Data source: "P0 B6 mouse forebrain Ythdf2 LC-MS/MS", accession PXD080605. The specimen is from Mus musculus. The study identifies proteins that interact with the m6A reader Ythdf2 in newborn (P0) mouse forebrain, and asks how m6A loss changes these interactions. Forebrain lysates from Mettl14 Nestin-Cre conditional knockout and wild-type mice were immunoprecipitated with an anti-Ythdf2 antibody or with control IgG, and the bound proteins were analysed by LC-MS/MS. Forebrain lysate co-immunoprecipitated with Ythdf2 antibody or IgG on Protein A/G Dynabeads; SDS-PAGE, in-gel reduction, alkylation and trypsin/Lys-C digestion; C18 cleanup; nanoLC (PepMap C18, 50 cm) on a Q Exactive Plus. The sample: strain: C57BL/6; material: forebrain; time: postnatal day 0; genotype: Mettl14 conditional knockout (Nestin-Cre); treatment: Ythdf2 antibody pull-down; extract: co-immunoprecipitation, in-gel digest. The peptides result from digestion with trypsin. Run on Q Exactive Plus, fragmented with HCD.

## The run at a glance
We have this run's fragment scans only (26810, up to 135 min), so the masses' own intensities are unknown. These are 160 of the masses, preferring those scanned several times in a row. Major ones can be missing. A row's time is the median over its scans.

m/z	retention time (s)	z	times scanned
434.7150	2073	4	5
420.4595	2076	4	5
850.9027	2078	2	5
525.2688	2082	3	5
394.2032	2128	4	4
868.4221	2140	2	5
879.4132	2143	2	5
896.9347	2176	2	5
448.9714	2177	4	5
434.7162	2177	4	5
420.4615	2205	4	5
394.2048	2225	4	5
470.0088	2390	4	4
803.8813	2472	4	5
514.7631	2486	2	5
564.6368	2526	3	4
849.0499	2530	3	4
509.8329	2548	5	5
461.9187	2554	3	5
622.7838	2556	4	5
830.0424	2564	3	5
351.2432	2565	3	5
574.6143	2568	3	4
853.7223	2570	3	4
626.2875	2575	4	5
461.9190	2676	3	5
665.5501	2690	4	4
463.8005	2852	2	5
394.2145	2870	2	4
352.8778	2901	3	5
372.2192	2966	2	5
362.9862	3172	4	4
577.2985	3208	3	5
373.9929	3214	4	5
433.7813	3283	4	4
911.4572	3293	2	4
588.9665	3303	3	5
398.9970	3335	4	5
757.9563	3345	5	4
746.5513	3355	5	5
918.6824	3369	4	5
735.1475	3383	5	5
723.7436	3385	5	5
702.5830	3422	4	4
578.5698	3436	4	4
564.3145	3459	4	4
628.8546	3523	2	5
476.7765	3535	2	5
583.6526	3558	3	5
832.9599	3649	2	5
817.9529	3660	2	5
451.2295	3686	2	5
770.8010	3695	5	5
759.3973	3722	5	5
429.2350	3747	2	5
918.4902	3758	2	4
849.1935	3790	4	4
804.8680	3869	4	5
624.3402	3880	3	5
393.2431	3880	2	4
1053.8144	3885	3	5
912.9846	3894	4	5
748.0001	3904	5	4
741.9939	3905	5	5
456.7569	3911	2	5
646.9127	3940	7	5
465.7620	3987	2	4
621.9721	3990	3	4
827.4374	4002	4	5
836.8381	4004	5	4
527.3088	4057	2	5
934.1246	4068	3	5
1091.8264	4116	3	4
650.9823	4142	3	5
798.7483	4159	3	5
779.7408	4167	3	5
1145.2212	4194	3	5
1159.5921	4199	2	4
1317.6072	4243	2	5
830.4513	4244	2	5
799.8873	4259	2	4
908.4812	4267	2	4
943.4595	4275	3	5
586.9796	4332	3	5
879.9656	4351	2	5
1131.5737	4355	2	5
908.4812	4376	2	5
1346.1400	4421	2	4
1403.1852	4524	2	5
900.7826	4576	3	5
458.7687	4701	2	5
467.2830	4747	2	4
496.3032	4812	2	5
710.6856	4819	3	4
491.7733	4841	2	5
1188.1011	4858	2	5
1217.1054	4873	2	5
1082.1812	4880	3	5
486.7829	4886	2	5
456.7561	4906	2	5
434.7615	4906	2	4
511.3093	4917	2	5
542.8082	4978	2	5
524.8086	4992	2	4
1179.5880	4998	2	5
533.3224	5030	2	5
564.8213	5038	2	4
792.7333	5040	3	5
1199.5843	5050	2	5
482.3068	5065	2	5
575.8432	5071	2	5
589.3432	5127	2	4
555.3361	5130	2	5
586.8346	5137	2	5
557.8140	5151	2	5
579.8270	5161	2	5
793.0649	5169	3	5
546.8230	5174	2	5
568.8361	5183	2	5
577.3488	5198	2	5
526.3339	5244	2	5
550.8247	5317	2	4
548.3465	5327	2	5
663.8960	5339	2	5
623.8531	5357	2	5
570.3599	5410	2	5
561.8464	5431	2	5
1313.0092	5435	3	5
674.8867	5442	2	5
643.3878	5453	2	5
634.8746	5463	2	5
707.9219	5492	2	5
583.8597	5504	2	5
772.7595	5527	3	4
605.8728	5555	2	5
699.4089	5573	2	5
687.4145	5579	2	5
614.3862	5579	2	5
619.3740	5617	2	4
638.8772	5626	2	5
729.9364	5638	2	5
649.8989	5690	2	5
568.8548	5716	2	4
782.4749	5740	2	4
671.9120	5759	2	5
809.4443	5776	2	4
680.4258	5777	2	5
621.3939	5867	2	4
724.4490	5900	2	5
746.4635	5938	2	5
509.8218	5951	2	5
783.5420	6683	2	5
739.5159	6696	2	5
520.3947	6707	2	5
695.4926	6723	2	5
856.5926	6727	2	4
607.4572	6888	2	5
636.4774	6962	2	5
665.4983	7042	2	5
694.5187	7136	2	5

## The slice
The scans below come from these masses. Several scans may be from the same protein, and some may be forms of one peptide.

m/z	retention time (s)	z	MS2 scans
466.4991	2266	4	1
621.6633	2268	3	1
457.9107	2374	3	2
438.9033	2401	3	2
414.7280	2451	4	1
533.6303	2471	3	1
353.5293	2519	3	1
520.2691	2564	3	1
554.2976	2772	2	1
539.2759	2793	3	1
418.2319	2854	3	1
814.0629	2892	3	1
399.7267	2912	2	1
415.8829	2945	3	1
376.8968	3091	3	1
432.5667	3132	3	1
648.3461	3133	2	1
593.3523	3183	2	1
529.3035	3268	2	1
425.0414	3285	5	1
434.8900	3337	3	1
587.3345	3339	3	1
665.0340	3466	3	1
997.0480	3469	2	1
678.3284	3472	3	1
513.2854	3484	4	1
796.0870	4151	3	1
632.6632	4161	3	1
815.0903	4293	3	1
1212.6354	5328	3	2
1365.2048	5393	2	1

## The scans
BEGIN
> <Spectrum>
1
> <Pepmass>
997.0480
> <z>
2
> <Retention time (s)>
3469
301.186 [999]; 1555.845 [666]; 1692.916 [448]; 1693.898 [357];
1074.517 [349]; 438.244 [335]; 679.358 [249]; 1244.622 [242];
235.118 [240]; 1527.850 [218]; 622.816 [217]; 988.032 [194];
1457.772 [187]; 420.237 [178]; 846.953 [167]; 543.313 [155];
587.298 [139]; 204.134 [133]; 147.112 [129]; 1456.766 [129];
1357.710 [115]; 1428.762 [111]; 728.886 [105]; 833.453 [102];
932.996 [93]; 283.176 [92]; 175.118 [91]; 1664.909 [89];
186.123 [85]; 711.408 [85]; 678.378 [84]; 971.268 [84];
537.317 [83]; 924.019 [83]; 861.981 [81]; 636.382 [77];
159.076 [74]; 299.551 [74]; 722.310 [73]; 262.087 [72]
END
Assignment: GVDRTPYLGDVAIVVHPGK
Reliability: 0.99
From: Dihydropyrimidinase-related protein 5 (Dpysl5, Q9EQF6)
Fragment matches:
* 147.112 = y1
* 186.123 = y2-18
* 204.134 = y2
* 235.118 = internal HP
* 283.176 = y3-18
* 301.186 = y3
* 420.237 = y4-18
* 438.244 = y4
* 537.317 = y5
* 587.298 = b11^2
* 622.816 = b12^2
* 636.382 = y6
* 679.358 = b13^2
* 728.886 = b14^2
* 846.953 = b16^2
* 988.032 = p-18^2
* 1074.517 = b10
* 1244.622 = b12
* 1357.710 = b13
* 1456.766 = b14
* 1457.772 = b14 isotope
* 1527.850 = a15
* 1555.845 = b15
* 1664.909 = a16
* 1692.916 = b16

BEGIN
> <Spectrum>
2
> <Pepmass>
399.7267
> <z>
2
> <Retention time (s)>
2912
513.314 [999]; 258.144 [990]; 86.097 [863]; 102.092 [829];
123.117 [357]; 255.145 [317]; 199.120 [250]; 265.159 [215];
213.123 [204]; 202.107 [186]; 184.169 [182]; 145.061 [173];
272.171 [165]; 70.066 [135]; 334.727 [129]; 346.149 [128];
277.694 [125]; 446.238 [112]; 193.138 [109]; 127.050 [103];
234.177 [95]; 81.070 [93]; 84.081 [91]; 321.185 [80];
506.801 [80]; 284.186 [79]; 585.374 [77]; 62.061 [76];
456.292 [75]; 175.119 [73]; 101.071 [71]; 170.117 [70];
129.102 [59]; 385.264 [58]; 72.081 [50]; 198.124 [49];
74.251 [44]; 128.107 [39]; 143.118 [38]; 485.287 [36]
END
Assignment: (+57.02)-DIGAIPR
Reliability: 0.50
Runners-up: D(+57.02)IGAIPR (0.15)
From: Dihydropyrimidinase-related protein 5 (Dpysl5, Q9EQF6), if the peptide is right
Fragment matches (best match):
* 70.066 = Imm-P
* 86.097 = Imm-L/I
* 145.061 = a1
* 175.119 = y1
* 255.145 = y2-17
* 258.144 = a2
* 272.171 = y2
* 456.292 = y4
* 513.314 = y5

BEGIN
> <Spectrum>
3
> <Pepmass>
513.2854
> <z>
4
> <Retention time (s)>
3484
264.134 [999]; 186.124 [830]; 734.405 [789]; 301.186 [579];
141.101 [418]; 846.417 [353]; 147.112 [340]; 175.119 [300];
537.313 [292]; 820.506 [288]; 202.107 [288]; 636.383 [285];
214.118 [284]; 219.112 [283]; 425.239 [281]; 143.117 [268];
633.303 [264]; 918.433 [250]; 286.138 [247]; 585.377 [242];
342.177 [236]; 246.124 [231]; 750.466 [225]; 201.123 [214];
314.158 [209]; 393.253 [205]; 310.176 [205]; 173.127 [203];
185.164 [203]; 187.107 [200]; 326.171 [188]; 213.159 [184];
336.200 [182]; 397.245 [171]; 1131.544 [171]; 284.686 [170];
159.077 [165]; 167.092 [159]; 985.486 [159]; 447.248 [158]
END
Against scan 1, this peptide measures about 57.03 Da heavier. Shared peaks include that scan's y1, y3, y5 and y6. Shifted by that mass: scan 1's b10 to 1131.544.
Assignment: (+57.02)-GVDRTPYLGDVAIVVHPGK
Reliability: 0.70
From: Dihydropyrimidinase-related protein 5 (Dpysl5, Q9EQF6), if the peptide is right
Fragment matches:
* 147.112 = y1
* 186.124 = a2
* 187.107 = y2-17
* 214.118 = b2
* 286.138 = internal LGD
* 301.186 = y3
* 336.200 = internal VVH
* 342.177 = b6^2
* 537.313 = y5
* 636.383 = y6
* 820.506 = y8
* 846.417 = b7
* 1131.544 = b10

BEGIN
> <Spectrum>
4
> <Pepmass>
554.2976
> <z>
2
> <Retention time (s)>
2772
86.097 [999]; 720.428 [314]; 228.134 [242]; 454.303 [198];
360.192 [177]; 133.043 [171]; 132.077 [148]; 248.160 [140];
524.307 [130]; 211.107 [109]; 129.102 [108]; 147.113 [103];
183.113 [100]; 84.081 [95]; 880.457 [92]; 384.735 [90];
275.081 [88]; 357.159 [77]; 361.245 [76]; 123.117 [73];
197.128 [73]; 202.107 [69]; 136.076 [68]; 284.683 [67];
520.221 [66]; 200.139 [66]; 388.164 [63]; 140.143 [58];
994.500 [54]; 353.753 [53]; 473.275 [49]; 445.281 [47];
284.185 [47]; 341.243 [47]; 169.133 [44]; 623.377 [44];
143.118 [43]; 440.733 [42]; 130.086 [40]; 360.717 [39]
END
Assignment: INC(+57.02)PVYITK
Reliability: 0.99
From: Dihydropyrimidinase-related protein 1 (Crmp1, P97427)
Fragment matches:
* 84.081 = Imm-K-17
* 86.097 = Imm-L/I
* 129.102 = y1-18
* 130.086 = y1-17
* 133.043 = Imm-C(cam)
* 136.076 = Imm-Y
* 147.113 = y1
* 169.133 = internal PV-28
* 197.128 = internal PV
* 200.139 = a2
* 211.107 = b2-17
* 228.134 = b2
* 248.160 = y2
* 275.081 = internal NC(+57.02)
* 357.159 = internal C(+57.02)PV
* 360.192 = internal PVY
* 360.717 = y6^2
* 361.245 = y3
* 388.164 = b3
* 440.733 = y7^2
* 473.275 = internal PVYI
* 520.221 = internal C(+57.02)PVY
* 524.307 = y4
* 623.377 = y5
* 720.428 = y6
* 880.457 = y7
* 994.500 = y8

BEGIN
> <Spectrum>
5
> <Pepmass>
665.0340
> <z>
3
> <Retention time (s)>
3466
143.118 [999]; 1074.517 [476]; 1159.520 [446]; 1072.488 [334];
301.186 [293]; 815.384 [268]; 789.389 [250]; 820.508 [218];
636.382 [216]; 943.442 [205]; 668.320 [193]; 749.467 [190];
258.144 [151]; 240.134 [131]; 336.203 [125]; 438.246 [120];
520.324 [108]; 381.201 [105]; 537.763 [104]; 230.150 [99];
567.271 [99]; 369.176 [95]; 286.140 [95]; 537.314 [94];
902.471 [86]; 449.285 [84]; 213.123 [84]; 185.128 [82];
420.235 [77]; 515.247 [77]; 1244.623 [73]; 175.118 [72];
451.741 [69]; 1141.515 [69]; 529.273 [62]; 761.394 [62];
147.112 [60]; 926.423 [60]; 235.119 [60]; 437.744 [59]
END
Same neutral mass as scan 1, in a different charge state and at about the same time. The peaks in common include that scan's b10, b12, y1, y3, y4, y5 and y6.
Assignment: GVDRTPYLGDVAIVVHPGK
Reliability: 0.99
From: Dihydropyrimidinase-related protein 5 (Dpysl5, Q9EQF6)
Fragment matches:
* 147.112 = y1
* 286.140 = internal LGD
* 301.186 = y3
* 336.203 = internal VVH
* 420.235 = y4-18
* 438.246 = y4
* 449.285 = internal IVVH
* 451.741 = b8^2
* 529.273 = b5
* 537.314 = y5
* 537.763 = b10^2
* 636.382 = y6
* 749.467 = y7
* 761.394 = a7
* 789.389 = b7
* 820.508 = y8
* 902.471 = b8
* 1074.517 = b10
* 1244.623 = b12

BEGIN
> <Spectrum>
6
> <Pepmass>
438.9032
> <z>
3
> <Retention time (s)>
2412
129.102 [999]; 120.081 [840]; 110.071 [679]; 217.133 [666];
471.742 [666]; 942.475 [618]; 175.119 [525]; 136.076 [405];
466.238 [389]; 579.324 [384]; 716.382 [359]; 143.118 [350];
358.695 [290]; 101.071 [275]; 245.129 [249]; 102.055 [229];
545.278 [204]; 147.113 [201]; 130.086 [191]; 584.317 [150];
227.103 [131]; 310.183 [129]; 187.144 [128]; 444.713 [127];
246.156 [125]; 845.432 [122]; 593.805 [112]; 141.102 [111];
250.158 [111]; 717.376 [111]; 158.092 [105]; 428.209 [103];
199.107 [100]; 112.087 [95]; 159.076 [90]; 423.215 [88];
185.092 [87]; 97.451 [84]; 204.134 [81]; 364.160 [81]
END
Assignment: KPFPEHLYQR
Reliability: 0.99
From: Dihydropyrimidinase-related protein 1 (Crmp1, P97427)
Fragment matches:
* 101.071 = Imm-Q
* 102.055 = Imm-E
* 110.071 = Imm-H
* 112.087 = Imm-R-17
* 120.081 = Imm-F
* 136.076 = Imm-Y
* 158.092 = y1-17
* 175.119 = y1
* 199.107 = internal PE-28
* 217.133 = internal PF-28
* 227.103 = internal PE
* 245.129 = internal PF
* 358.695 = y5^2
* 364.160 = internal PEH
* 423.215 = y6^2
* 466.238 = y3
* 471.742 = y7^2
* 545.278 = y8^2
* 579.324 = y4
* 593.805 = y9^2
* 716.382 = y5
* 845.432 = y6
* 942.475 = y7

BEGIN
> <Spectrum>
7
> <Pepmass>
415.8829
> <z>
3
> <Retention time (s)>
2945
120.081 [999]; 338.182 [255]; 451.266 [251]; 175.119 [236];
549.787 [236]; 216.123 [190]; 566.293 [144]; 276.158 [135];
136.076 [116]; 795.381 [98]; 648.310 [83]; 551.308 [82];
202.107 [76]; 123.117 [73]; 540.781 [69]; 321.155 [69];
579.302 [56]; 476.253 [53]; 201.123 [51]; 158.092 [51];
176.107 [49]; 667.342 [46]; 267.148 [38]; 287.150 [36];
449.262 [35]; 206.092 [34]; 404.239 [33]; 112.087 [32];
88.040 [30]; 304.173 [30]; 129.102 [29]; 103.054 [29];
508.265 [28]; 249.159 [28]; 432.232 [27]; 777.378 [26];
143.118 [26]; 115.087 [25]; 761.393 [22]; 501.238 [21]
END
Assignment: FFRGATDLYR
Reliability: 0.99
From: Heparan sulfate 2-O-sulfotransferase 1 (Hs2st1, Q8R3H7)
Fragment matches:
* 88.040 = Imm-D
* 112.087 = Imm-R-17
* 120.081 = Imm-F
* 136.076 = Imm-Y
* 158.092 = y1-17
* 175.119 = y1
* 267.148 = a2
* 321.155 = y2-17
* 338.182 = y2
* 432.232 = internal FRGA
* 451.266 = y3
* 476.253 = y8^2
* 508.265 = b4
* 540.781 = y9-18^2
* 549.787 = y9^2
* 551.308 = a5
* 566.293 = y4
* 579.302 = b5
* 667.342 = y5
* 795.381 = b7

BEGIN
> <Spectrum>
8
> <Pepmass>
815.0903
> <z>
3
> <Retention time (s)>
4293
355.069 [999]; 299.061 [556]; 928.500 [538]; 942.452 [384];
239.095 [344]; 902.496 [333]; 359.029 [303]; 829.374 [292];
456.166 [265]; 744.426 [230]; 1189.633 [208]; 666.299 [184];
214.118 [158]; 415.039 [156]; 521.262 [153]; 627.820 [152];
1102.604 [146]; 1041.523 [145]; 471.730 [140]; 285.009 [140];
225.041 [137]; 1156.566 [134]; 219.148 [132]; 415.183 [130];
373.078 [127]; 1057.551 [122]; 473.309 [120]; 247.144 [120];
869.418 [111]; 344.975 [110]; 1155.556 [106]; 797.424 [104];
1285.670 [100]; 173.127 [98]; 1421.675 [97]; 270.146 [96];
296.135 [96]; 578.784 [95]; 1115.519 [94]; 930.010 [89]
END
Assignment: TH(+57.02)C(+57.02)PIYLVNVSSISAGDVIAAAK
Reliability: 0.45
Runners-up: (+57.02)-THC(+57.02)PIYLVNVSSISAGDVIAAAK (0.25)
From: Dihydropyrimidinase-related protein 5 (Dpysl5, Q9EQF6), if the peptide is right
Fragment matches (best match):
* 214.118 = internal AAA
* 296.135 = b2
* 415.183 = b6^2
* 456.166 = b3
* 471.730 = b7^2
* 473.309 = y5
* 521.262 = b8^2
* 627.820 = b10^2
* 666.299 = b5
* 744.426 = y8
* 829.374 = b6
* 902.496 = y10
* 942.452 = b7
* 1041.523 = b8
* 1102.604 = y12
* 1155.556 = b9
* 1156.566 = b9 isotope
* 1189.633 = y13

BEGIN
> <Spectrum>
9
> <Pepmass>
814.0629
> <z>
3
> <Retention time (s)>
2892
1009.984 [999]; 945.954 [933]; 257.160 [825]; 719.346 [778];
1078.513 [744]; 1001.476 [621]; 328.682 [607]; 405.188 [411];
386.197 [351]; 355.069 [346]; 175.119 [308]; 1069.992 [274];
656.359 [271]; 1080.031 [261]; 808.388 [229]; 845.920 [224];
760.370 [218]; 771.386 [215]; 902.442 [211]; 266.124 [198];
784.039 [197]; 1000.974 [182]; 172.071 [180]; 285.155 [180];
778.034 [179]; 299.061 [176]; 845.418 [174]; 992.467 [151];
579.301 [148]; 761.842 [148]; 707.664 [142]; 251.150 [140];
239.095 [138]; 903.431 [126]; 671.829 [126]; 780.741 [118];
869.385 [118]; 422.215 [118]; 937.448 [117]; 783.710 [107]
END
Assignment: (+57.02)-NLHQSNFSLSGAQIDDNNPRR
Reliability: 0.85
From: Dihydropyrimidinase-related protein 1 (Crmp1, P97427)
Fragment matches:
* 172.071 = b1
* 175.119 = y1
* 251.150 = internal LH
* 257.160 = a2
* 266.124 = internal HQ
* 285.155 = b2
* 328.682 = y5^2
* 386.197 = y6^2
* 405.188 = b3-17
* 422.215 = b3
* 656.359 = y5
* 671.829 = y12^2
* 719.346 = y19^3
* 771.386 = y6
* 808.388 = p-17^3
* 845.418 = y15^2
* 845.920 = y15^2 isotope
* 869.385 = y7-17
* 902.442 = y16^2
* 937.448 = y17-17^2
* 945.954 = y17^2
* 1000.974 = y18-18^2
* 1001.476 = y18-17^2
* 1009.984 = y18^2
* 1069.992 = y19-17^2
* 1078.513 = y19^2

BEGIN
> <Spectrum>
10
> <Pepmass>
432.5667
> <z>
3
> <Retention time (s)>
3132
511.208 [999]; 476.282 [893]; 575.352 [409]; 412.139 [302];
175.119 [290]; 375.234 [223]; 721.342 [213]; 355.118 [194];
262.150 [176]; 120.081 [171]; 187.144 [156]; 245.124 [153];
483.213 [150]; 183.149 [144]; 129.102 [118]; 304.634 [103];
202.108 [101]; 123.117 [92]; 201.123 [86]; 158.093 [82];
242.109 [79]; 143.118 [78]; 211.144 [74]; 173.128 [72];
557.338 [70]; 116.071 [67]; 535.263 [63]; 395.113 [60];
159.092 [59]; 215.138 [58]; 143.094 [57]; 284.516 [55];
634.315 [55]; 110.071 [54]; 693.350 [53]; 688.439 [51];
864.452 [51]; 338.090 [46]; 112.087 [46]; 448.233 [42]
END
Assignment: (+57.02)-C(+57.02)HGVPLVTISR
Reliability: 0.60
Runners-up: C(+57.02)H(+57.02)GVPLVTISR (0.15)
From: Dihydropyrimidinase-related protein 5 (Dpysl5, Q9EQF6) (or a close relative), if the peptide is right
Fragment matches (best match):
* 110.071 = Imm-H
* 112.087 = Imm-R-17
* 158.093 = y1-17
* 173.128 = internal VT-28
* 175.119 = y1
* 183.149 = internal PL-28
* 187.144 = internal TI-28
* 201.123 = internal VT
* 211.144 = internal PL
* 215.138 = internal TI
* 245.124 = y2-17
* 262.150 = y2
* 304.634 = b5^2
* 355.118 = b2
* 375.234 = y3
* 412.139 = b3
* 476.282 = y4
* 483.213 = a4
* 511.208 = b4
* 557.338 = y5-18
* 575.352 = y5
* 688.439 = y6
* 693.350 = a6
* 721.342 = b6

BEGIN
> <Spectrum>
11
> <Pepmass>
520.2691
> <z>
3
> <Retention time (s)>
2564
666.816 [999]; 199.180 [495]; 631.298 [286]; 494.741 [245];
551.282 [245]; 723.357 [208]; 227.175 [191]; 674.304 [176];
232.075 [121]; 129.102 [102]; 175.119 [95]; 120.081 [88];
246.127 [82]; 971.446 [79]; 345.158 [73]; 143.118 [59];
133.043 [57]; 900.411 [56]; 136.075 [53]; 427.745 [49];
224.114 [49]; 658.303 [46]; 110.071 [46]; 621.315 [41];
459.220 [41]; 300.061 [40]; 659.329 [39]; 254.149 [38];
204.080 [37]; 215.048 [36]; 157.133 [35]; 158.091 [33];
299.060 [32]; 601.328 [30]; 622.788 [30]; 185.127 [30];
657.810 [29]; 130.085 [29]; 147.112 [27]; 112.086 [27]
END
Assignment: LLAC(+57.02)IASRPGQC(+57.02)GR
Reliability: 0.99
From: Small ribosomal subunit protein eS8 (Rps8, P62242)
Fragment matches:
* 112.086 = Imm-R-17
* 133.043 = Imm-C(cam)
* 157.133 = internal LA-28
* 158.091 = y1-17
* 175.119 = y1
* 185.127 = internal LA
* 199.180 = a2
* 204.080 = internal AC(+57.02)-28
* 227.175 = b2
* 232.075 = internal AC(+57.02)
* 345.158 = internal LAC(+57.02)
* 459.220 = y8^2
* 494.741 = y9^2
* 551.282 = y10^2
* 622.788 = y11-17^2
* 631.298 = y11^2
* 657.810 = y12-18^2
* 658.303 = y12-17^2
* 666.816 = y12^2
* 674.304 = y6
* 723.357 = y13^2
* 900.411 = y8-17
* 971.446 = y9-17

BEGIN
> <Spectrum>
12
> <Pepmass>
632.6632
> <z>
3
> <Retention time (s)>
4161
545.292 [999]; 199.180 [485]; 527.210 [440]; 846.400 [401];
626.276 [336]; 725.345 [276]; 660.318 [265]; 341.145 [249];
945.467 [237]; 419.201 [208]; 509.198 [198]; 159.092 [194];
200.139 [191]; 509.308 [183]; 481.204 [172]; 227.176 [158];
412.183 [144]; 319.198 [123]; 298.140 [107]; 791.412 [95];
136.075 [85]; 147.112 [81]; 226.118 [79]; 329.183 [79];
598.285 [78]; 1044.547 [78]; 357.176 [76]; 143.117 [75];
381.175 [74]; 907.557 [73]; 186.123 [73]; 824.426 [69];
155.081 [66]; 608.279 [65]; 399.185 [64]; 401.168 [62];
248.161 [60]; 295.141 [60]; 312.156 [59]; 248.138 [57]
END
Assignment: IIPGADADVVVWDPEATK
Reliability: 0.99
From: Dihydropyrimidinase-related protein 5 (Dpysl5, Q9EQF6)
Fragment matches:
* 147.112 = y1
* 155.081 = internal PG
* 159.092 = Imm-W
* 199.180 = a2
* 226.118 = internal PGA
* 227.176 = b2
* 248.161 = y2
* 298.140 = internal PEA
* 319.198 = y3
* 341.145 = internal PGAD
* 399.185 = internal PEAT
* 401.168 = internal DADV
* 412.183 = internal PGADA
* 527.210 = internal PGADAD
* 545.292 = y5
* 660.318 = y6
* 846.400 = y7
* 945.467 = y8
* 1044.547 = y9

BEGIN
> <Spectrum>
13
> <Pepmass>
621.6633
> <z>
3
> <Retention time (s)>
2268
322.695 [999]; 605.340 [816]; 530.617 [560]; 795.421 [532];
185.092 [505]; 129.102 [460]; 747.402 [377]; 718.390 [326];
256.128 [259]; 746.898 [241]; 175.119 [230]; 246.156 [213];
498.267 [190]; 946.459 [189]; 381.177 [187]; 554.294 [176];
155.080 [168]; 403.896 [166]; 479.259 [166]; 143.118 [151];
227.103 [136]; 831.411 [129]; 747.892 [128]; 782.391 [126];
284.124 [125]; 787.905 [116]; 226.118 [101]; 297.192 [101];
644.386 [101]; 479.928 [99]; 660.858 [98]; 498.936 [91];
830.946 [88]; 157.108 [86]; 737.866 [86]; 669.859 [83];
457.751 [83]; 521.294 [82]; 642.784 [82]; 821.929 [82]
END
Assignment: TTAPGPEPAKPGDLREAR
Reliability: 0.99
From: Zinc finger CCCH domain-containing protein 18 (Zc3h18, Q0P678)
Fragment matches:
* 155.080 = internal PG
* 157.108 = y1-18
* 175.119 = y1
* 185.092 = b2-18
* 226.118 = internal APG
* 227.103 = internal PE
* 246.156 = y2
* 256.128 = b3-18
* 284.124 = internal GPE
* 297.192 = internal PAK
* 322.695 = y5^2
* 381.177 = internal PGPE
* 521.294 = y9^2
* 530.617 = y15^3
* 554.294 = y16^3
* 605.340 = y11^2
* 644.386 = y5
* 660.858 = y12-18^2
* 669.859 = y12^2
* 718.390 = y13^2
* 746.898 = y14^2
* 747.402 = y14^2 isotope
* 795.421 = y15^2
* 821.929 = y16-18^2
* 830.946 = y16^2

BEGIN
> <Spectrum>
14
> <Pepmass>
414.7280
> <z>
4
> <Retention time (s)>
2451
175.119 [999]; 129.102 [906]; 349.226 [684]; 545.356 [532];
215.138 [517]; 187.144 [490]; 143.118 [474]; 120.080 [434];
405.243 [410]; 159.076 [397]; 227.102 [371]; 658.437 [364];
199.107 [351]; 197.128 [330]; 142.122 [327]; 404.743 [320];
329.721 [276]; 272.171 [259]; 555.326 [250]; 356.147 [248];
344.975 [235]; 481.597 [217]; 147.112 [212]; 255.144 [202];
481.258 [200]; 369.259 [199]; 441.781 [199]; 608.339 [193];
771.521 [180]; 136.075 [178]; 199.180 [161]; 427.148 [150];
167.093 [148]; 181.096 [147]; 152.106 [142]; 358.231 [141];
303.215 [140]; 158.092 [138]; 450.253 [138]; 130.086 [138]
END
Assignment: LTPEEEE(+57.02)ILNKKR
Reliability: 0.25
Runners-up: LTPEEE(+57.02)EILNKKR (0.20); LTPEE(+57.02)EEILNKKR (0.20)
From: Small ribosomal subunit protein eS8 (Rps8, P62242), if the peptide is right
Fragment matches (best match):
* 158.092 = y1-17
* 175.119 = y1
* 187.144 = a2
* 197.128 = b2-18
* 215.138 = b2
* 303.215 = y2
* 329.721 = y5^2
* 356.147 = internal PEE
* 481.258 = y11^3
* 481.597 = y11^3 isotope
* 545.356 = y4
* 608.339 = y9^2
* 658.437 = y5
* 771.521 = y6

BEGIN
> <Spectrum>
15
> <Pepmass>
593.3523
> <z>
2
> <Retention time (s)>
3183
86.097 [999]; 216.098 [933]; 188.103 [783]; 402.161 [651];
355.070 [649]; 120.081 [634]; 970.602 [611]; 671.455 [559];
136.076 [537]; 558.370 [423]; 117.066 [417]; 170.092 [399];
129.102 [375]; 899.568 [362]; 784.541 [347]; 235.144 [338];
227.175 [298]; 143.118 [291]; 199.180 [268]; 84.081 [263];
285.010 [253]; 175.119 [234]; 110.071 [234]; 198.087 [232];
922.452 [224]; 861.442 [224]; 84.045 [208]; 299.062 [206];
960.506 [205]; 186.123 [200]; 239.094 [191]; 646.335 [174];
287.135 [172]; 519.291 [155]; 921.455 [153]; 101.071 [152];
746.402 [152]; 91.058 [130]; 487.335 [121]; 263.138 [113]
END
Assignment: (+57.02)-SAADIIALARK
Reliability: 0.70
From: Dihydropyrimidinase-related protein 1 (Crmp1, P97427), if the peptide is right
Fragment matches:
* 84.081 = Imm-K-17
* 86.097 = Imm-L/I
* 117.066 = a1
* 129.102 = y1-18
* 188.103 = a2
* 198.087 = b2-18
* 199.180 = internal II-28
* 216.098 = b2
* 227.175 = internal II
* 287.135 = b3
* 402.161 = b4
* 487.335 = y4
* 558.370 = y5
* 671.455 = y6
* 784.541 = y7
* 899.568 = y8
* 970.602 = y9

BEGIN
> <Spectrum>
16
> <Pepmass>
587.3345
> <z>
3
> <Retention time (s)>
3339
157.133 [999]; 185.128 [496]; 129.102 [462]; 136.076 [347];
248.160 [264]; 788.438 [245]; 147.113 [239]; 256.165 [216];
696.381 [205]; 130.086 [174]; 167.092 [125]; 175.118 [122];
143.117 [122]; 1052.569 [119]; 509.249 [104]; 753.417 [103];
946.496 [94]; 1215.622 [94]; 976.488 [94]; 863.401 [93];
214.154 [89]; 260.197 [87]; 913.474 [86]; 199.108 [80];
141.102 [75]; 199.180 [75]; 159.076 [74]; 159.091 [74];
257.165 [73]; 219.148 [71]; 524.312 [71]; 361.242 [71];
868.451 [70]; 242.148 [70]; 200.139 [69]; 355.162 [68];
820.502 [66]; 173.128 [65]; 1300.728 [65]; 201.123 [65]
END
Against scan 4, this peptide measures about 652.40 Da heavier. The peaks in common include that scan's y1, y2, y3 and y4.
Assignment: AIAIAGRINC(+57.02)PVYITK
Reliability: 0.90
From: Dihydropyrimidinase-related protein 1 (Crmp1, P97427)
Fragment matches:
* 129.102 = y1-18
* 130.086 = y1-17
* 136.076 = Imm-Y
* 147.113 = y1
* 157.133 = a2
* 185.128 = b2
* 242.148 = internal IAG
* 248.160 = y2
* 256.165 = b3
* 361.242 = y3
* 524.312 = y4
* 696.381 = y12^2
* 788.438 = y14^2
* 976.488 = y8-18

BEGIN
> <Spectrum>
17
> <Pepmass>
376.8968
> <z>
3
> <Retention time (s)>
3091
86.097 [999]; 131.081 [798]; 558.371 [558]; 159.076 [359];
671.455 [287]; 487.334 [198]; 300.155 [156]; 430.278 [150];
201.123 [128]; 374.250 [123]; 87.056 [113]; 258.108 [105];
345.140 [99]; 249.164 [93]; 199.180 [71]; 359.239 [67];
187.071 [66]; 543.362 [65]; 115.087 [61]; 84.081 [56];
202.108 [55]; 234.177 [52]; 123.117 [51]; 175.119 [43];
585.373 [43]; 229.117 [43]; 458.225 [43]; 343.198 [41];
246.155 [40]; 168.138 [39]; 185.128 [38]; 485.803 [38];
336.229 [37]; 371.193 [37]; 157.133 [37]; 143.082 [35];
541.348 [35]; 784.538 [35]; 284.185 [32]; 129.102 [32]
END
Assignment: SAADIIALARK
Reliability: 0.99
From: Dihydropyrimidinase-related protein 1 (Crmp1, P97427)
Fragment matches:
* 84.081 = Imm-K-17
* 86.097 = Imm-L/I
* 115.087 = internal AA-28
* 129.102 = y1-18
* 131.081 = a2
* 143.082 = internal AA
* 157.133 = internal IA-28
* 159.076 = b2
* 185.128 = internal IA
* 187.071 = internal AD
* 201.123 = internal DI-28
* 229.117 = internal DI
* 258.108 = internal AAD
* 300.155 = internal ADI
* 336.229 = y6^2
* 345.140 = b4
* 371.193 = internal AADI
* 374.250 = y3
* 458.225 = b5
* 485.803 = y9^2
* 487.334 = y4
* 541.348 = y5-17
* 558.371 = y5
* 671.455 = y6
* 784.538 = y7

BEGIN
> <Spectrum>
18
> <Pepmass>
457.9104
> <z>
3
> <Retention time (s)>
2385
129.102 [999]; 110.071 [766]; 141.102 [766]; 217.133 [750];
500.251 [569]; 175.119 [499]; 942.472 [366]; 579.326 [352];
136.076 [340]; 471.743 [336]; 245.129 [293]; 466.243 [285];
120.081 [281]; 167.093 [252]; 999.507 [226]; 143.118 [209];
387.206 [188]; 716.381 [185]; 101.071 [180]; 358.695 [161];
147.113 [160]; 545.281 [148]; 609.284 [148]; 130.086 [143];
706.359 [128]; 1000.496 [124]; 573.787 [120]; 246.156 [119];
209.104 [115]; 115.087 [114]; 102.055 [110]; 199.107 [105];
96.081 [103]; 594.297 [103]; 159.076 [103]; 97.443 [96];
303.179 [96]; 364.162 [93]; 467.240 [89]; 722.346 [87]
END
Compared with scan 6, the neutral mass is about 57.02 Da heavier. Shared peaks include that scan's y1, y3, y4, y5 and y5^2. Moved by the same mass, divided by the ion's charge: that scan's y7 to 999.507, y7^2 to 500.251, y8^2 to 573.787.
Assignment: KPFPE(+57.02)HLYQR
Reliability: 0.60
Runners-up: KPFPEH(+57.02)LYQR (0.05)
From: Dihydropyrimidinase-related protein 1 (Crmp1, P97427), if the peptide is right
Fragment matches (best match):
* 101.071 = Imm-Q
* 110.071 = Imm-H
* 120.081 = Imm-F
* 136.076 = Imm-Y
* 175.119 = y1
* 303.179 = y2
* 358.695 = y5^2
* 466.243 = y3
* 500.251 = y7^2
* 573.787 = y8^2
* 579.326 = y4
* 716.381 = y5
* 999.507 = y7

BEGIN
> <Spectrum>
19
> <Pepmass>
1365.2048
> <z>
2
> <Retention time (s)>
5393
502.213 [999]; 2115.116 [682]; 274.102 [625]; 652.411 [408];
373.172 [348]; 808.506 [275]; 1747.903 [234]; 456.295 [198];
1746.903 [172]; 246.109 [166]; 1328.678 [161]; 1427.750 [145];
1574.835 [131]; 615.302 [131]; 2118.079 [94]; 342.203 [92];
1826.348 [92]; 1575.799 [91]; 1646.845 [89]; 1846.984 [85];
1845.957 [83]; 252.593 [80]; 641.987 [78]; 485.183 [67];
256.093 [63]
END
Assignment: (+57.02)-SEVEIPATVTAFVFEEDGVPVPALR
Reliability: 0.65
Runners-up: SE(+57.02)VEIPATVTAFVFEEDGVPVPALR (0.10)
From: Beta-adducin (Add2, Q9QYB8), if the peptide is right
Fragment matches (best match):
* 246.109 = a2
* 256.093 = b2-18
* 274.102 = b2
* 342.203 = internal VEI
* 373.172 = b3
* 456.295 = y4
* 502.213 = b4
* 615.302 = b5
* 652.411 = y6
* 808.506 = y8
* 1328.678 = y12
* 1427.750 = y13
* 1574.835 = y14
* 1746.903 = y16
* 1747.903 = y16 isotope
* 1845.957 = y17
* 2115.116 = y20

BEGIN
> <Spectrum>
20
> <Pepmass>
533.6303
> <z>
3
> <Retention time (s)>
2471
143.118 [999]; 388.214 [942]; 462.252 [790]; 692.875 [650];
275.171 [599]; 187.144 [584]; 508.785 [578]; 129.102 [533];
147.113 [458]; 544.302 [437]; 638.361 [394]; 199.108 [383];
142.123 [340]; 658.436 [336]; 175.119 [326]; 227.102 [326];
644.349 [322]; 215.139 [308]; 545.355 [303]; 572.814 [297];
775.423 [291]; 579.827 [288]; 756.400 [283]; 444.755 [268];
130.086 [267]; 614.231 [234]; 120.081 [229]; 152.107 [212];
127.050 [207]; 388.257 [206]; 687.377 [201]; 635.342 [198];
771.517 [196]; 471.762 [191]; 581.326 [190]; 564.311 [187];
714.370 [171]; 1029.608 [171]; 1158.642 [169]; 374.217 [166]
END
Assignment: LTPEEEEILNKKR
Reliability: 0.99
From: Small ribosomal subunit protein eS8 (Rps8, P62242)
Fragment matches:
* 175.119 = y1
* 187.144 = a2
* 215.139 = b2
* 462.252 = y11^3
* 545.355 = y4
* 579.827 = y9^2
* 614.231 = internal PEEEE
* 635.342 = y10-18^2
* 644.349 = y10^2
* 658.436 = y5
* 692.875 = y11^2
* 771.517 = y6
* 1029.608 = y8
* 1158.642 = y9

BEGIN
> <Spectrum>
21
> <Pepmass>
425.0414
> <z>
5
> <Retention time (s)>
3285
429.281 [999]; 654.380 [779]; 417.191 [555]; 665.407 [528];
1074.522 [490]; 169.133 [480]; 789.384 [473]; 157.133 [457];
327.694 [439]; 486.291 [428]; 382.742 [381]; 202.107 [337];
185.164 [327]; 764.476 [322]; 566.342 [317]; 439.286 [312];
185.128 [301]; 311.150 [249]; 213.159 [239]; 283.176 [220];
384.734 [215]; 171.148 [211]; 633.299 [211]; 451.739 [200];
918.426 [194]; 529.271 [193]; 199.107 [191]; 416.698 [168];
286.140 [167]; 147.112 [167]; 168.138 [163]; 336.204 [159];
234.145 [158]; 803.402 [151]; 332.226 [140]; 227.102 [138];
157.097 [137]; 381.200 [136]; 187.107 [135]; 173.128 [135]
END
Against scan 1, this peptide measures about 128.09 Da heavier. Shared peaks include that scan's b10 and y1. Moved by the same mass: that scan's y2 to 332.226 (y3 here), y3 to 429.281 (y4 here), y4 to 566.342 (y5 here), y5 to 665.407 (y6 here), y6 to 764.476 (y7 here).
Assignment: GVDRTPYLGDVAIVVHPGKK
Reliability: 0.99
From: Dihydropyrimidinase-related protein 5 (Dpysl5, Q9EQF6)
Fragment matches:
* 147.112 = y1
* 157.097 = b2
* 283.176 = internal PGK
* 286.140 = internal LGD
* 332.226 = y3
* 336.204 = internal VVH
* 382.742 = y7^2
* 429.281 = y4
* 439.286 = y8^2
* 451.739 = b8^2
* 529.271 = b5
* 566.342 = y5
* 665.407 = y6
* 764.476 = y7
* 789.384 = b7
* 1074.522 = b10

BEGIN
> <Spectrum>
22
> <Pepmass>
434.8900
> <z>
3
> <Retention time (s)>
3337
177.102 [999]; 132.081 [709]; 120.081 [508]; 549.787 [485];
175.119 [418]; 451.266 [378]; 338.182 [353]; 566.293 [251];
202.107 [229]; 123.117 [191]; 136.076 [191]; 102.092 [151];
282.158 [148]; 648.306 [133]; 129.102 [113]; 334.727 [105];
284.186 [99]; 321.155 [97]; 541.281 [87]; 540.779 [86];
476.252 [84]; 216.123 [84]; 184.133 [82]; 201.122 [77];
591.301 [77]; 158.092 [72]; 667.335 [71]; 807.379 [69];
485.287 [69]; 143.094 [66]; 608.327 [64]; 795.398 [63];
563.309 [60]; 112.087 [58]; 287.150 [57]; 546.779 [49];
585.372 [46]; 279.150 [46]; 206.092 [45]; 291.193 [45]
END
Relative to scan 7, this peptide measures about 57.02 Da heavier. Recurring here: scan 7's y1, y2, y3, y4, y5, y8^2 and y9^2.
Assignment: (+57.02)-FFRGATDLYR
Reliability: 0.90
From: Heparan sulfate 2-O-sulfotransferase 1 (Hs2st1, Q8R3H7)
Fragment matches:
* 112.087 = Imm-R-17
* 120.081 = Imm-F
* 136.076 = Imm-Y
* 158.092 = y1-17
* 175.119 = y1
* 177.102 = a1
* 321.155 = y2-17
* 338.182 = y2
* 451.266 = y3
* 476.252 = y8^2
* 540.779 = y9-18^2
* 541.281 = y9-18^2 isotope
* 549.787 = y9^2
* 566.293 = y4
* 667.335 = y5
* 795.398 = y7

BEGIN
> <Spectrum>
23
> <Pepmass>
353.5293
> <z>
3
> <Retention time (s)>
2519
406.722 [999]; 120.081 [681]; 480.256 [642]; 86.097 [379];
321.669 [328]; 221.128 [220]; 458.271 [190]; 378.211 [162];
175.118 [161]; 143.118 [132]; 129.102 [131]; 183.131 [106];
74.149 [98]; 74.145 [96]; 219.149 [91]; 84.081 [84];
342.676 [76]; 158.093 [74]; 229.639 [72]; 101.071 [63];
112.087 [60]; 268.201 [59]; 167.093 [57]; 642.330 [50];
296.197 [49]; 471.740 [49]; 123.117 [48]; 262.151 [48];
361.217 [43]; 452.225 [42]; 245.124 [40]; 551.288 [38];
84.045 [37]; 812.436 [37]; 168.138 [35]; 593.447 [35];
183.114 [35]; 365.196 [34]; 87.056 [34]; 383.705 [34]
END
Assignment: VFGLH(+57.02)SVSR
Reliability: 0.75
From: Dihydropyrimidinase-related protein 1 (Crmp1, P97427), if the peptide is right
Fragment matches:
* 86.097 = Imm-L/I
* 112.087 = Imm-R-17
* 120.081 = Imm-F
* 158.093 = y1-17
* 175.118 = y1
* 219.149 = a2
* 245.124 = y2-17
* 262.151 = y2
* 321.669 = y5^2
* 361.217 = y3
* 378.211 = y6^2
* 406.722 = y7^2
* 452.225 = internal GLH(+57.02)S
* 471.740 = y8-17^2
* 480.256 = y8^2
* 642.330 = y5
* 812.436 = y7

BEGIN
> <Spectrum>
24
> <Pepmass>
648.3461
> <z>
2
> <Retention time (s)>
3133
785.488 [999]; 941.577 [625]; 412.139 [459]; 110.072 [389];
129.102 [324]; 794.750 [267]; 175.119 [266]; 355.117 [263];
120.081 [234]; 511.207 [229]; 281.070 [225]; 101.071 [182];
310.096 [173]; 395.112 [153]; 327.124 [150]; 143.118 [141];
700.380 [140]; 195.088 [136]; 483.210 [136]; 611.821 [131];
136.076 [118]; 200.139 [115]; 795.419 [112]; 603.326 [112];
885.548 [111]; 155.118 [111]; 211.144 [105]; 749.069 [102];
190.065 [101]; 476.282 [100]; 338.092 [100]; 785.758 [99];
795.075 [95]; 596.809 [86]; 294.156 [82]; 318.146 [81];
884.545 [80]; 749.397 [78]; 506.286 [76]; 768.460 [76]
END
Assignment: (+57.02)-C(+57.02)HGVPLVTISR
Reliability: 0.40
Runners-up: C(+57.02)H(+57.02)GVPLVTISR (0.30)
From: Dihydropyrimidinase-related protein 5 (Dpysl5, Q9EQF6) (or a close relative), if the peptide is right
Fragment matches (best match):
* 110.072 = Imm-H
* 175.119 = y1
* 190.065 = a1
* 195.088 = internal HG
* 211.144 = internal PL
* 294.156 = internal HGV
* 327.124 = a2
* 355.117 = b2
* 412.139 = b3
* 476.282 = y4
* 483.210 = a4
* 511.207 = b4
* 768.460 = y7-17
* 785.488 = y7
* 884.545 = y8
* 941.577 = y9

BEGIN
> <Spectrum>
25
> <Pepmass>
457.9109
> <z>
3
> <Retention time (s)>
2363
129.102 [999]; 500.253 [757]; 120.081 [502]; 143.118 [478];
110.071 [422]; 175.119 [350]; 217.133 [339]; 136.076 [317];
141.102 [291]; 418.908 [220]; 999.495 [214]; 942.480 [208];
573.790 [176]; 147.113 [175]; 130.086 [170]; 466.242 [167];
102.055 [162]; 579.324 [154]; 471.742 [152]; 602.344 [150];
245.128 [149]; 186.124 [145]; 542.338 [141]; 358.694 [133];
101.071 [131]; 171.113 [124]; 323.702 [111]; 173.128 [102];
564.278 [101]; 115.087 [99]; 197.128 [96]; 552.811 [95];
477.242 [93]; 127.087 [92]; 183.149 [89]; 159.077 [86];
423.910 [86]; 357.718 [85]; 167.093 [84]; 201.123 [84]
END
Compared with scan 6, this peptide measures about 57.02 Da heavier. Shared peaks include that scan's y1, y3, y4 and y5^2. Moved by the same mass, divided by the ion's charge: that scan's y7 to 999.495, y7^2 to 500.253, y8^2 to 573.790.
Assignment: KPFPE(+57.02)HLYQR
Reliability: 0.60
Runners-up: KPFPEH(+57.02)LYQR (0.10)
From: Dihydropyrimidinase-related protein 1 (Crmp1, P97427), if the peptide is right
Fragment matches (best match):
* 101.071 = Imm-Q
* 110.071 = Imm-H
* 120.081 = Imm-F
* 136.076 = Imm-Y
* 175.119 = y1
* 358.694 = y5^2
* 466.242 = y3
* 500.253 = y7^2
* 573.790 = y8^2
* 579.324 = y4
* 999.495 = y7

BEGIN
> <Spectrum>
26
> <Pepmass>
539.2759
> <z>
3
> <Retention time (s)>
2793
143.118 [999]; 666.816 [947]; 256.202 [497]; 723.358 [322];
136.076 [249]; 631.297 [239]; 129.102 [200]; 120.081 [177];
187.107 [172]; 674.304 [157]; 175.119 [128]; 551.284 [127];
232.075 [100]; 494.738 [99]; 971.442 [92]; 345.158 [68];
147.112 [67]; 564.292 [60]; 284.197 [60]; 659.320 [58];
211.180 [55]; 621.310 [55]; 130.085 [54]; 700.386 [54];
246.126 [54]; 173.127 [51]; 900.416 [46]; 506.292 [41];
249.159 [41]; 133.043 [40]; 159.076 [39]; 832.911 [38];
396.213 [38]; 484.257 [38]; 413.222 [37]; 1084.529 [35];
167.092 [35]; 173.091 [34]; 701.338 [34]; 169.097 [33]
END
Compared with scan 11, the neutral mass is about 57.02 Da heavier. The peaks in common include scan 11's y1, y6, y9^2, y10^2, y11^2, y12^2 and y13^2. Shifted by that mass: that scan's b2 to 284.197.
Assignment: (+57.02)-LLAC(+57.02)IASRPGQC(+57.02)GR
Reliability: 0.85
From: Small ribosomal subunit protein eS8 (Rps8, P62242)
Fragment matches:
* 133.043 = Imm-C(cam)
* 143.118 = a1
* 159.076 = internal AS
* 175.119 = y1
* 232.075 = internal AC(+57.02)
* 256.202 = a2
* 284.197 = b2
* 345.158 = internal LAC(+57.02)
* 494.738 = y9^2
* 551.284 = y10^2
* 631.297 = y11^2
* 666.816 = y12^2
* 674.304 = y6
* 723.358 = y13^2
* 900.416 = y8-17
* 971.442 = y9-17
* 1084.529 = y10-17

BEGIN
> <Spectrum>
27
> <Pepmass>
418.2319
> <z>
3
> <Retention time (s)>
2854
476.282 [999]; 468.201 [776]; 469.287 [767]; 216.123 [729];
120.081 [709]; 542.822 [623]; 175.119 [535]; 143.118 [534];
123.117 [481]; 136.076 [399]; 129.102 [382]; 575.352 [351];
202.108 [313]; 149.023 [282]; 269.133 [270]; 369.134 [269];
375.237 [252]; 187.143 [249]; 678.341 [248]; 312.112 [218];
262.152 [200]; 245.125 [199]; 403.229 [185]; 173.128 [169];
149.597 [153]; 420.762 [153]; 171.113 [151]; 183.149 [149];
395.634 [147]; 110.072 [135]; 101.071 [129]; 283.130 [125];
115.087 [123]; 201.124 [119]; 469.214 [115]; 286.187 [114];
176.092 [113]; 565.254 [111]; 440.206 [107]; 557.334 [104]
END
Assignment: C(+71.04)HGVPLVTISR
Reliability: 0.75
From: Dihydropyrimidinase-related protein 5 (Dpysl5, Q9EQF6) (or a close relative), if the peptide is right
Fragment matches:
* 110.072 = Imm-H
* 175.119 = y1
* 245.125 = y2-17
* 262.152 = y2
* 283.130 = b5^2
* 312.112 = b2
* 369.134 = b3
* 375.237 = y3
* 440.206 = a4
* 468.201 = b4
* 476.282 = y4
* 557.334 = y5-18
* 565.254 = b5
* 575.352 = y5
* 678.341 = b6

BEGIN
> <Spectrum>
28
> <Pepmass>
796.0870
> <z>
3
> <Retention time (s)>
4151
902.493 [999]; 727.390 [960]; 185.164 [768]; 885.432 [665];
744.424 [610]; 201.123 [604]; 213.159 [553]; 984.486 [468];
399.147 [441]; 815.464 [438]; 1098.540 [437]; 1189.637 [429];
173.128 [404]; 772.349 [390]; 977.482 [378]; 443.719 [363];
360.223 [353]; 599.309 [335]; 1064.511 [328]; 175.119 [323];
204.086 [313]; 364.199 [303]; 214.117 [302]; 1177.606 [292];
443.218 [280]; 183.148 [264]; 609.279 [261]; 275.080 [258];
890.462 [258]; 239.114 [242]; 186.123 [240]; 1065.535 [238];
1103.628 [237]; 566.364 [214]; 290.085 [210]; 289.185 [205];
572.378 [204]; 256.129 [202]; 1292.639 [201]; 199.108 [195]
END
Assignment: THC(+57.02)PIYLVNVSSISAGDVIAAAK
Reliability: 0.99
From: Dihydropyrimidinase-related protein 5 (Dpysl5, Q9EQF6)
Fragment matches:
* 185.164 = internal LV-28
* 186.123 = internal VN-28
* 201.123 = y2-17
* 213.159 = internal LV
* 214.117 = internal VN
* 239.114 = b2
* 289.185 = y3
* 360.223 = y4
* 364.199 = y8-17^2
* 399.147 = b3
* 443.218 = b7^2
* 572.378 = y6
* 599.309 = b10^2
* 609.279 = b5
* 727.390 = y8-17
* 744.424 = y8
* 772.349 = b6
* 815.464 = y9
* 885.432 = b7
* 902.493 = y10
* 984.486 = b8
* 1098.540 = b9
* 1189.637 = y13

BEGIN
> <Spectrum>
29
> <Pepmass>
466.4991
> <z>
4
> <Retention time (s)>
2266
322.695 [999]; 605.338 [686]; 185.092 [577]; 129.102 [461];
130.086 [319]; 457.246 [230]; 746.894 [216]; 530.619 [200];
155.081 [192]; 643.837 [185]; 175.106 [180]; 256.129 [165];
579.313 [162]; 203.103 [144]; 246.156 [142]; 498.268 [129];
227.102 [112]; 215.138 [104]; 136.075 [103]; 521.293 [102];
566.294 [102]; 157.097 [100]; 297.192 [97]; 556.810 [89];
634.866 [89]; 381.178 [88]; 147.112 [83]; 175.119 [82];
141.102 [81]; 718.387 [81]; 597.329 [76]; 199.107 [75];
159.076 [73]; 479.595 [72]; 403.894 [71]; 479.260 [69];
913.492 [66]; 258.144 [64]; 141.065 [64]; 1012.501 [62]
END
Same neutral mass as scan 13, at another charge and at about the same time. The peaks in common include that scan's y1, y2, y5^2, y9^2, y11^2, y13^2, y14^2 and y15^3.
Assignment: TTAPGPEPAKPGDLREAR
Reliability: 0.99
From: Zinc finger CCCH domain-containing protein 18 (Zc3h18, Q0P678)
Fragment matches:
* 155.081 = internal PG
* 175.106 = a2
* 175.119 = y1
* 185.092 = b2-18
* 199.107 = internal PE-28
* 203.103 = b2
* 227.102 = internal PE
* 246.156 = y2
* 256.129 = b3-18
* 297.192 = internal PAK
* 322.695 = y5^2
* 381.178 = internal PGPE
* 403.894 = y11^3
* 457.246 = y8^2
* 479.260 = y13^3
* 479.595 = y13^3 isotope
* 498.268 = y14^3
* 521.293 = y9^2
* 530.619 = y15^3
* 556.810 = y10^2
* 566.294 = internal PAKPGD
* 605.338 = y11^2
* 718.387 = y13^2
* 746.894 = y14^2
* 913.492 = y8

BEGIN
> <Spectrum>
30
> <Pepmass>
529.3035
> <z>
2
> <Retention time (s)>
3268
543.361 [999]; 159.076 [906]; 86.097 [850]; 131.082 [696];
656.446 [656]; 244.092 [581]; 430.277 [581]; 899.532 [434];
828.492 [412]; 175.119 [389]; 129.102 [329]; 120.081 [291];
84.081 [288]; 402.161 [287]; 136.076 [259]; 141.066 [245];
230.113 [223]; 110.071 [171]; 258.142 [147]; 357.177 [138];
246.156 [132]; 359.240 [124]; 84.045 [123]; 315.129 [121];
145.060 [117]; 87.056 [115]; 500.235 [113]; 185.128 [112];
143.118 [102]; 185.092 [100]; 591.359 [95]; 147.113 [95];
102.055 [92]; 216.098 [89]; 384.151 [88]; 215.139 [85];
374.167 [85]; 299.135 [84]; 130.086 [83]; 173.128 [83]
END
Assignment: SAAD(+57.02)IIALAR
Reliability: 0.90
From: Dihydropyrimidinase-related protein 1 (Crmp1, P97427)
Fragment matches:
* 86.097 = Imm-L/I
* 131.082 = a2
* 141.066 = b2-18
* 159.076 = b2
* 175.119 = y1
* 185.128 = internal IA
* 216.098 = internal AD(+57.02)-28
* 230.113 = b3
* 244.092 = internal AD(+57.02)
* 246.156 = y2
* 315.129 = internal AAD(+57.02)
* 357.177 = internal AD(+57.02)I
* 359.240 = y3
* 374.167 = a4
* 384.151 = b4-18
* 402.161 = b4
* 430.277 = y4
* 543.361 = y5
* 656.446 = y6
* 828.492 = y7
* 899.532 = y8

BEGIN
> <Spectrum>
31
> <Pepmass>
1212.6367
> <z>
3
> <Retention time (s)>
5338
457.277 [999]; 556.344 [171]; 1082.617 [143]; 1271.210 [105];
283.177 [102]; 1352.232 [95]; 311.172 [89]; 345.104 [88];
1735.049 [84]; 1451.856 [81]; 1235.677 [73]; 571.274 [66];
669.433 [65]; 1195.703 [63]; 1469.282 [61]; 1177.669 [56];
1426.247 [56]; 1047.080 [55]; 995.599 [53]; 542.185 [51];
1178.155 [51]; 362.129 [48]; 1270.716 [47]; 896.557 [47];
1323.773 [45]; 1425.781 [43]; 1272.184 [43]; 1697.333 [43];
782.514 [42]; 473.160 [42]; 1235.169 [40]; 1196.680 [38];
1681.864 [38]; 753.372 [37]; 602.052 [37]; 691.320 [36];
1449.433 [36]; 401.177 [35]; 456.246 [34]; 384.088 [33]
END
Assignment: IINDDQSFYADVYLEDGLIKQIGENLIVPGGVK
Reliability: 0.99
From: Dihydropyrimidinase-related protein 1 (Crmp1, P97427)
Fragment matches:
* 311.172 = internal VPGG
* 345.104 = internal NDD
* 456.246 = b4
* 457.277 = y5
* 473.160 = internal NDDQ
* 556.344 = y6
* 571.274 = b5
* 669.433 = y7
* 782.514 = y8
* 896.557 = y9
* 1082.617 = y11
* 1177.669 = y22^2
* 1195.703 = y12
* 1323.773 = y13
* 1352.232 = y25^2
* 1425.781 = y26^2
* 1451.856 = y14
* 1469.282 = y27^2
* 1735.049 = y17

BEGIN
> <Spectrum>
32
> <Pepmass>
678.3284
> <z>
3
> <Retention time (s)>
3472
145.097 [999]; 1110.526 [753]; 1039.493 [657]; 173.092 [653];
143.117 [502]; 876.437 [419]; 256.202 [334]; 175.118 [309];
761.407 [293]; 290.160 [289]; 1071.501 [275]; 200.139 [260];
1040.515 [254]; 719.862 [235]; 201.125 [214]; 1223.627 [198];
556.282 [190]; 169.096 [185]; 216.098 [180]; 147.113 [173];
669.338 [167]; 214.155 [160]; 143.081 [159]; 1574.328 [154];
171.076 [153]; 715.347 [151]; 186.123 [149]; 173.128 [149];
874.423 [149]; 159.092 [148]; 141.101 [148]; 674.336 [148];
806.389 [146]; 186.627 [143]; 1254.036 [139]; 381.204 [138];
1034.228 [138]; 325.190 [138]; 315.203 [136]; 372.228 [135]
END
Assignment: TASTSFTNIAYDLC(+57.02)AKNR
Reliability: 0.99
From: Heparan sulfate 2-O-sulfotransferase 1 (Hs2st1, Q8R3H7)
Fragment matches:
* 145.097 = a2
* 173.092 = b2
* 175.118 = y1
* 200.139 = internal AK
* 216.098 = internal TN
* 381.204 = y6^2
* 669.338 = y11^2
* 719.862 = y12^2
* 761.407 = y6
* 876.437 = y7
* 1039.493 = y8
* 1110.526 = y9
* 1223.627 = y10

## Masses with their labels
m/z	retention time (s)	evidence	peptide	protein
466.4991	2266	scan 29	TTAPGPEPAKPGDLREAR	Zc3h18
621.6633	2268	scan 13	TTAPGPEPAKPGDLREAR	Zc3h18
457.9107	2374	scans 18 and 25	KPFPE(+57.02)HLYQR (uncertain)	Crmp1, if the peptide is right
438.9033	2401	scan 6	KPFPEHLYQR	Crmp1
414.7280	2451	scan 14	LTPEEEE(+57.02)ILNKKR (only a guess)	Rps8, if the peptide is right
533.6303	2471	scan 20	LTPEEEEILNKKR	Rps8
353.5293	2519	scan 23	VFGLH(+57.02)SVSR (uncertain)	Crmp1, if the peptide is right
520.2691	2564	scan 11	LLAC(+57.02)IASRPGQC(+57.02)GR	Rps8
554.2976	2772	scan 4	INC(+57.02)PVYITK	Crmp1
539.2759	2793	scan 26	(+57.02)-LLAC(+57.02)IASRPGQC(+57.02)GR	Rps8
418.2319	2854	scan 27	C(+71.04)HGVPLVTISR (uncertain)	Dpysl5 (or a close relative), if the peptide is right
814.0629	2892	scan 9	(+57.02)-NLHQSNFSLSGAQIDDNNPRR	Crmp1
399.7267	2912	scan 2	(+57.02)-DIGAIPR (uncertain)	Dpysl5, if the peptide is right
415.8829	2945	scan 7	FFRGATDLYR	Hs2st1
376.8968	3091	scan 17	SAADIIALARK	Crmp1
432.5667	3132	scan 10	(+57.02)-C(+57.02)HGVPLVTISR (uncertain)	Dpysl5 (or a close relative), if the peptide is right
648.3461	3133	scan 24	(+57.02)-C(+57.02)HGVPLVTISR (only a guess)	Dpysl5 (or a close relative), if the peptide is right
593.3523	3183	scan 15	(+57.02)-SAADIIALARK (uncertain)	Crmp1, if the peptide is right
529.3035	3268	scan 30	SAAD(+57.02)IIALAR	Crmp1
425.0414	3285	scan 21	GVDRTPYLGDVAIVVHPGKK	Dpysl5
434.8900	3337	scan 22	(+57.02)-FFRGATDLYR	Hs2st1
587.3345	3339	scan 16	AIAIAGRINC(+57.02)PVYITK	Crmp1
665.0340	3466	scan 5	GVDRTPYLGDVAIVVHPGK	Dpysl5
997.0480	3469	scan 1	GVDRTPYLGDVAIVVHPGK	Dpysl5
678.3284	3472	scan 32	TASTSFTNIAYDLC(+57.02)AKNR	Hs2st1
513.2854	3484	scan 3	(+57.02)-GVDRTPYLGDVAIVVHPGK (uncertain)	Dpysl5, if the peptide is right
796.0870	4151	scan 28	THC(+57.02)PIYLVNVSSISAGDVIAAAK	Dpysl5
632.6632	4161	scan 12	IIPGADADVVVWDPEATK	Dpysl5
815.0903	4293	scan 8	TH(+57.02)C(+57.02)PIYLVNVSSISAGDVIAAAK (only a guess)	Dpysl5, if the peptide is right
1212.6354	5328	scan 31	IINDDQSFYADVYLEDGLIKQIGENLIVPGGVK	Crmp1
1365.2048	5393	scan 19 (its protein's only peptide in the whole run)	(+57.02)-SEVEIPATVTAFVFEEDGVPVPALR (uncertain)	Add2, if the peptide is right (rests on one peptide)

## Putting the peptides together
- Scans 1, 5, 12, 21 and 28: 4 peptides of Dihydropyrimidinase-related protein 5 (Dpysl5, Q9EQF6). These scans cover residues 239-261, 394-411 and 486-505 of its 564 residues. Scans 2, 3, 8, 10, 24 and 27 may belong here too.
- Scans 4, 6, 9, 16, 17, 30 and 31: 7 peptides of Dihydropyrimidinase-related protein 1 (Crmp1, P97427). These scans cover residues 24-56, 239-254, 259-269, 472-481 and 533-553 of its 572 residues. Scans 15, 18, 23 and 25 may belong here too.
- Scans 7, 22 and 32: 2 peptides of Heparan sulfate 2-O-sulfotransferase 1 (Hs2st1, Q8R3H7). These scans cover residues 84-101 and 271-280 of its 356 residues.
- Scans 11, 20 and 26: 2 peptides of Small ribosomal subunit protein eS8 (Rps8, P62242). These scans cover residues 129-141 and 171-184 of its 208 residues. Scan 14 may belong here too.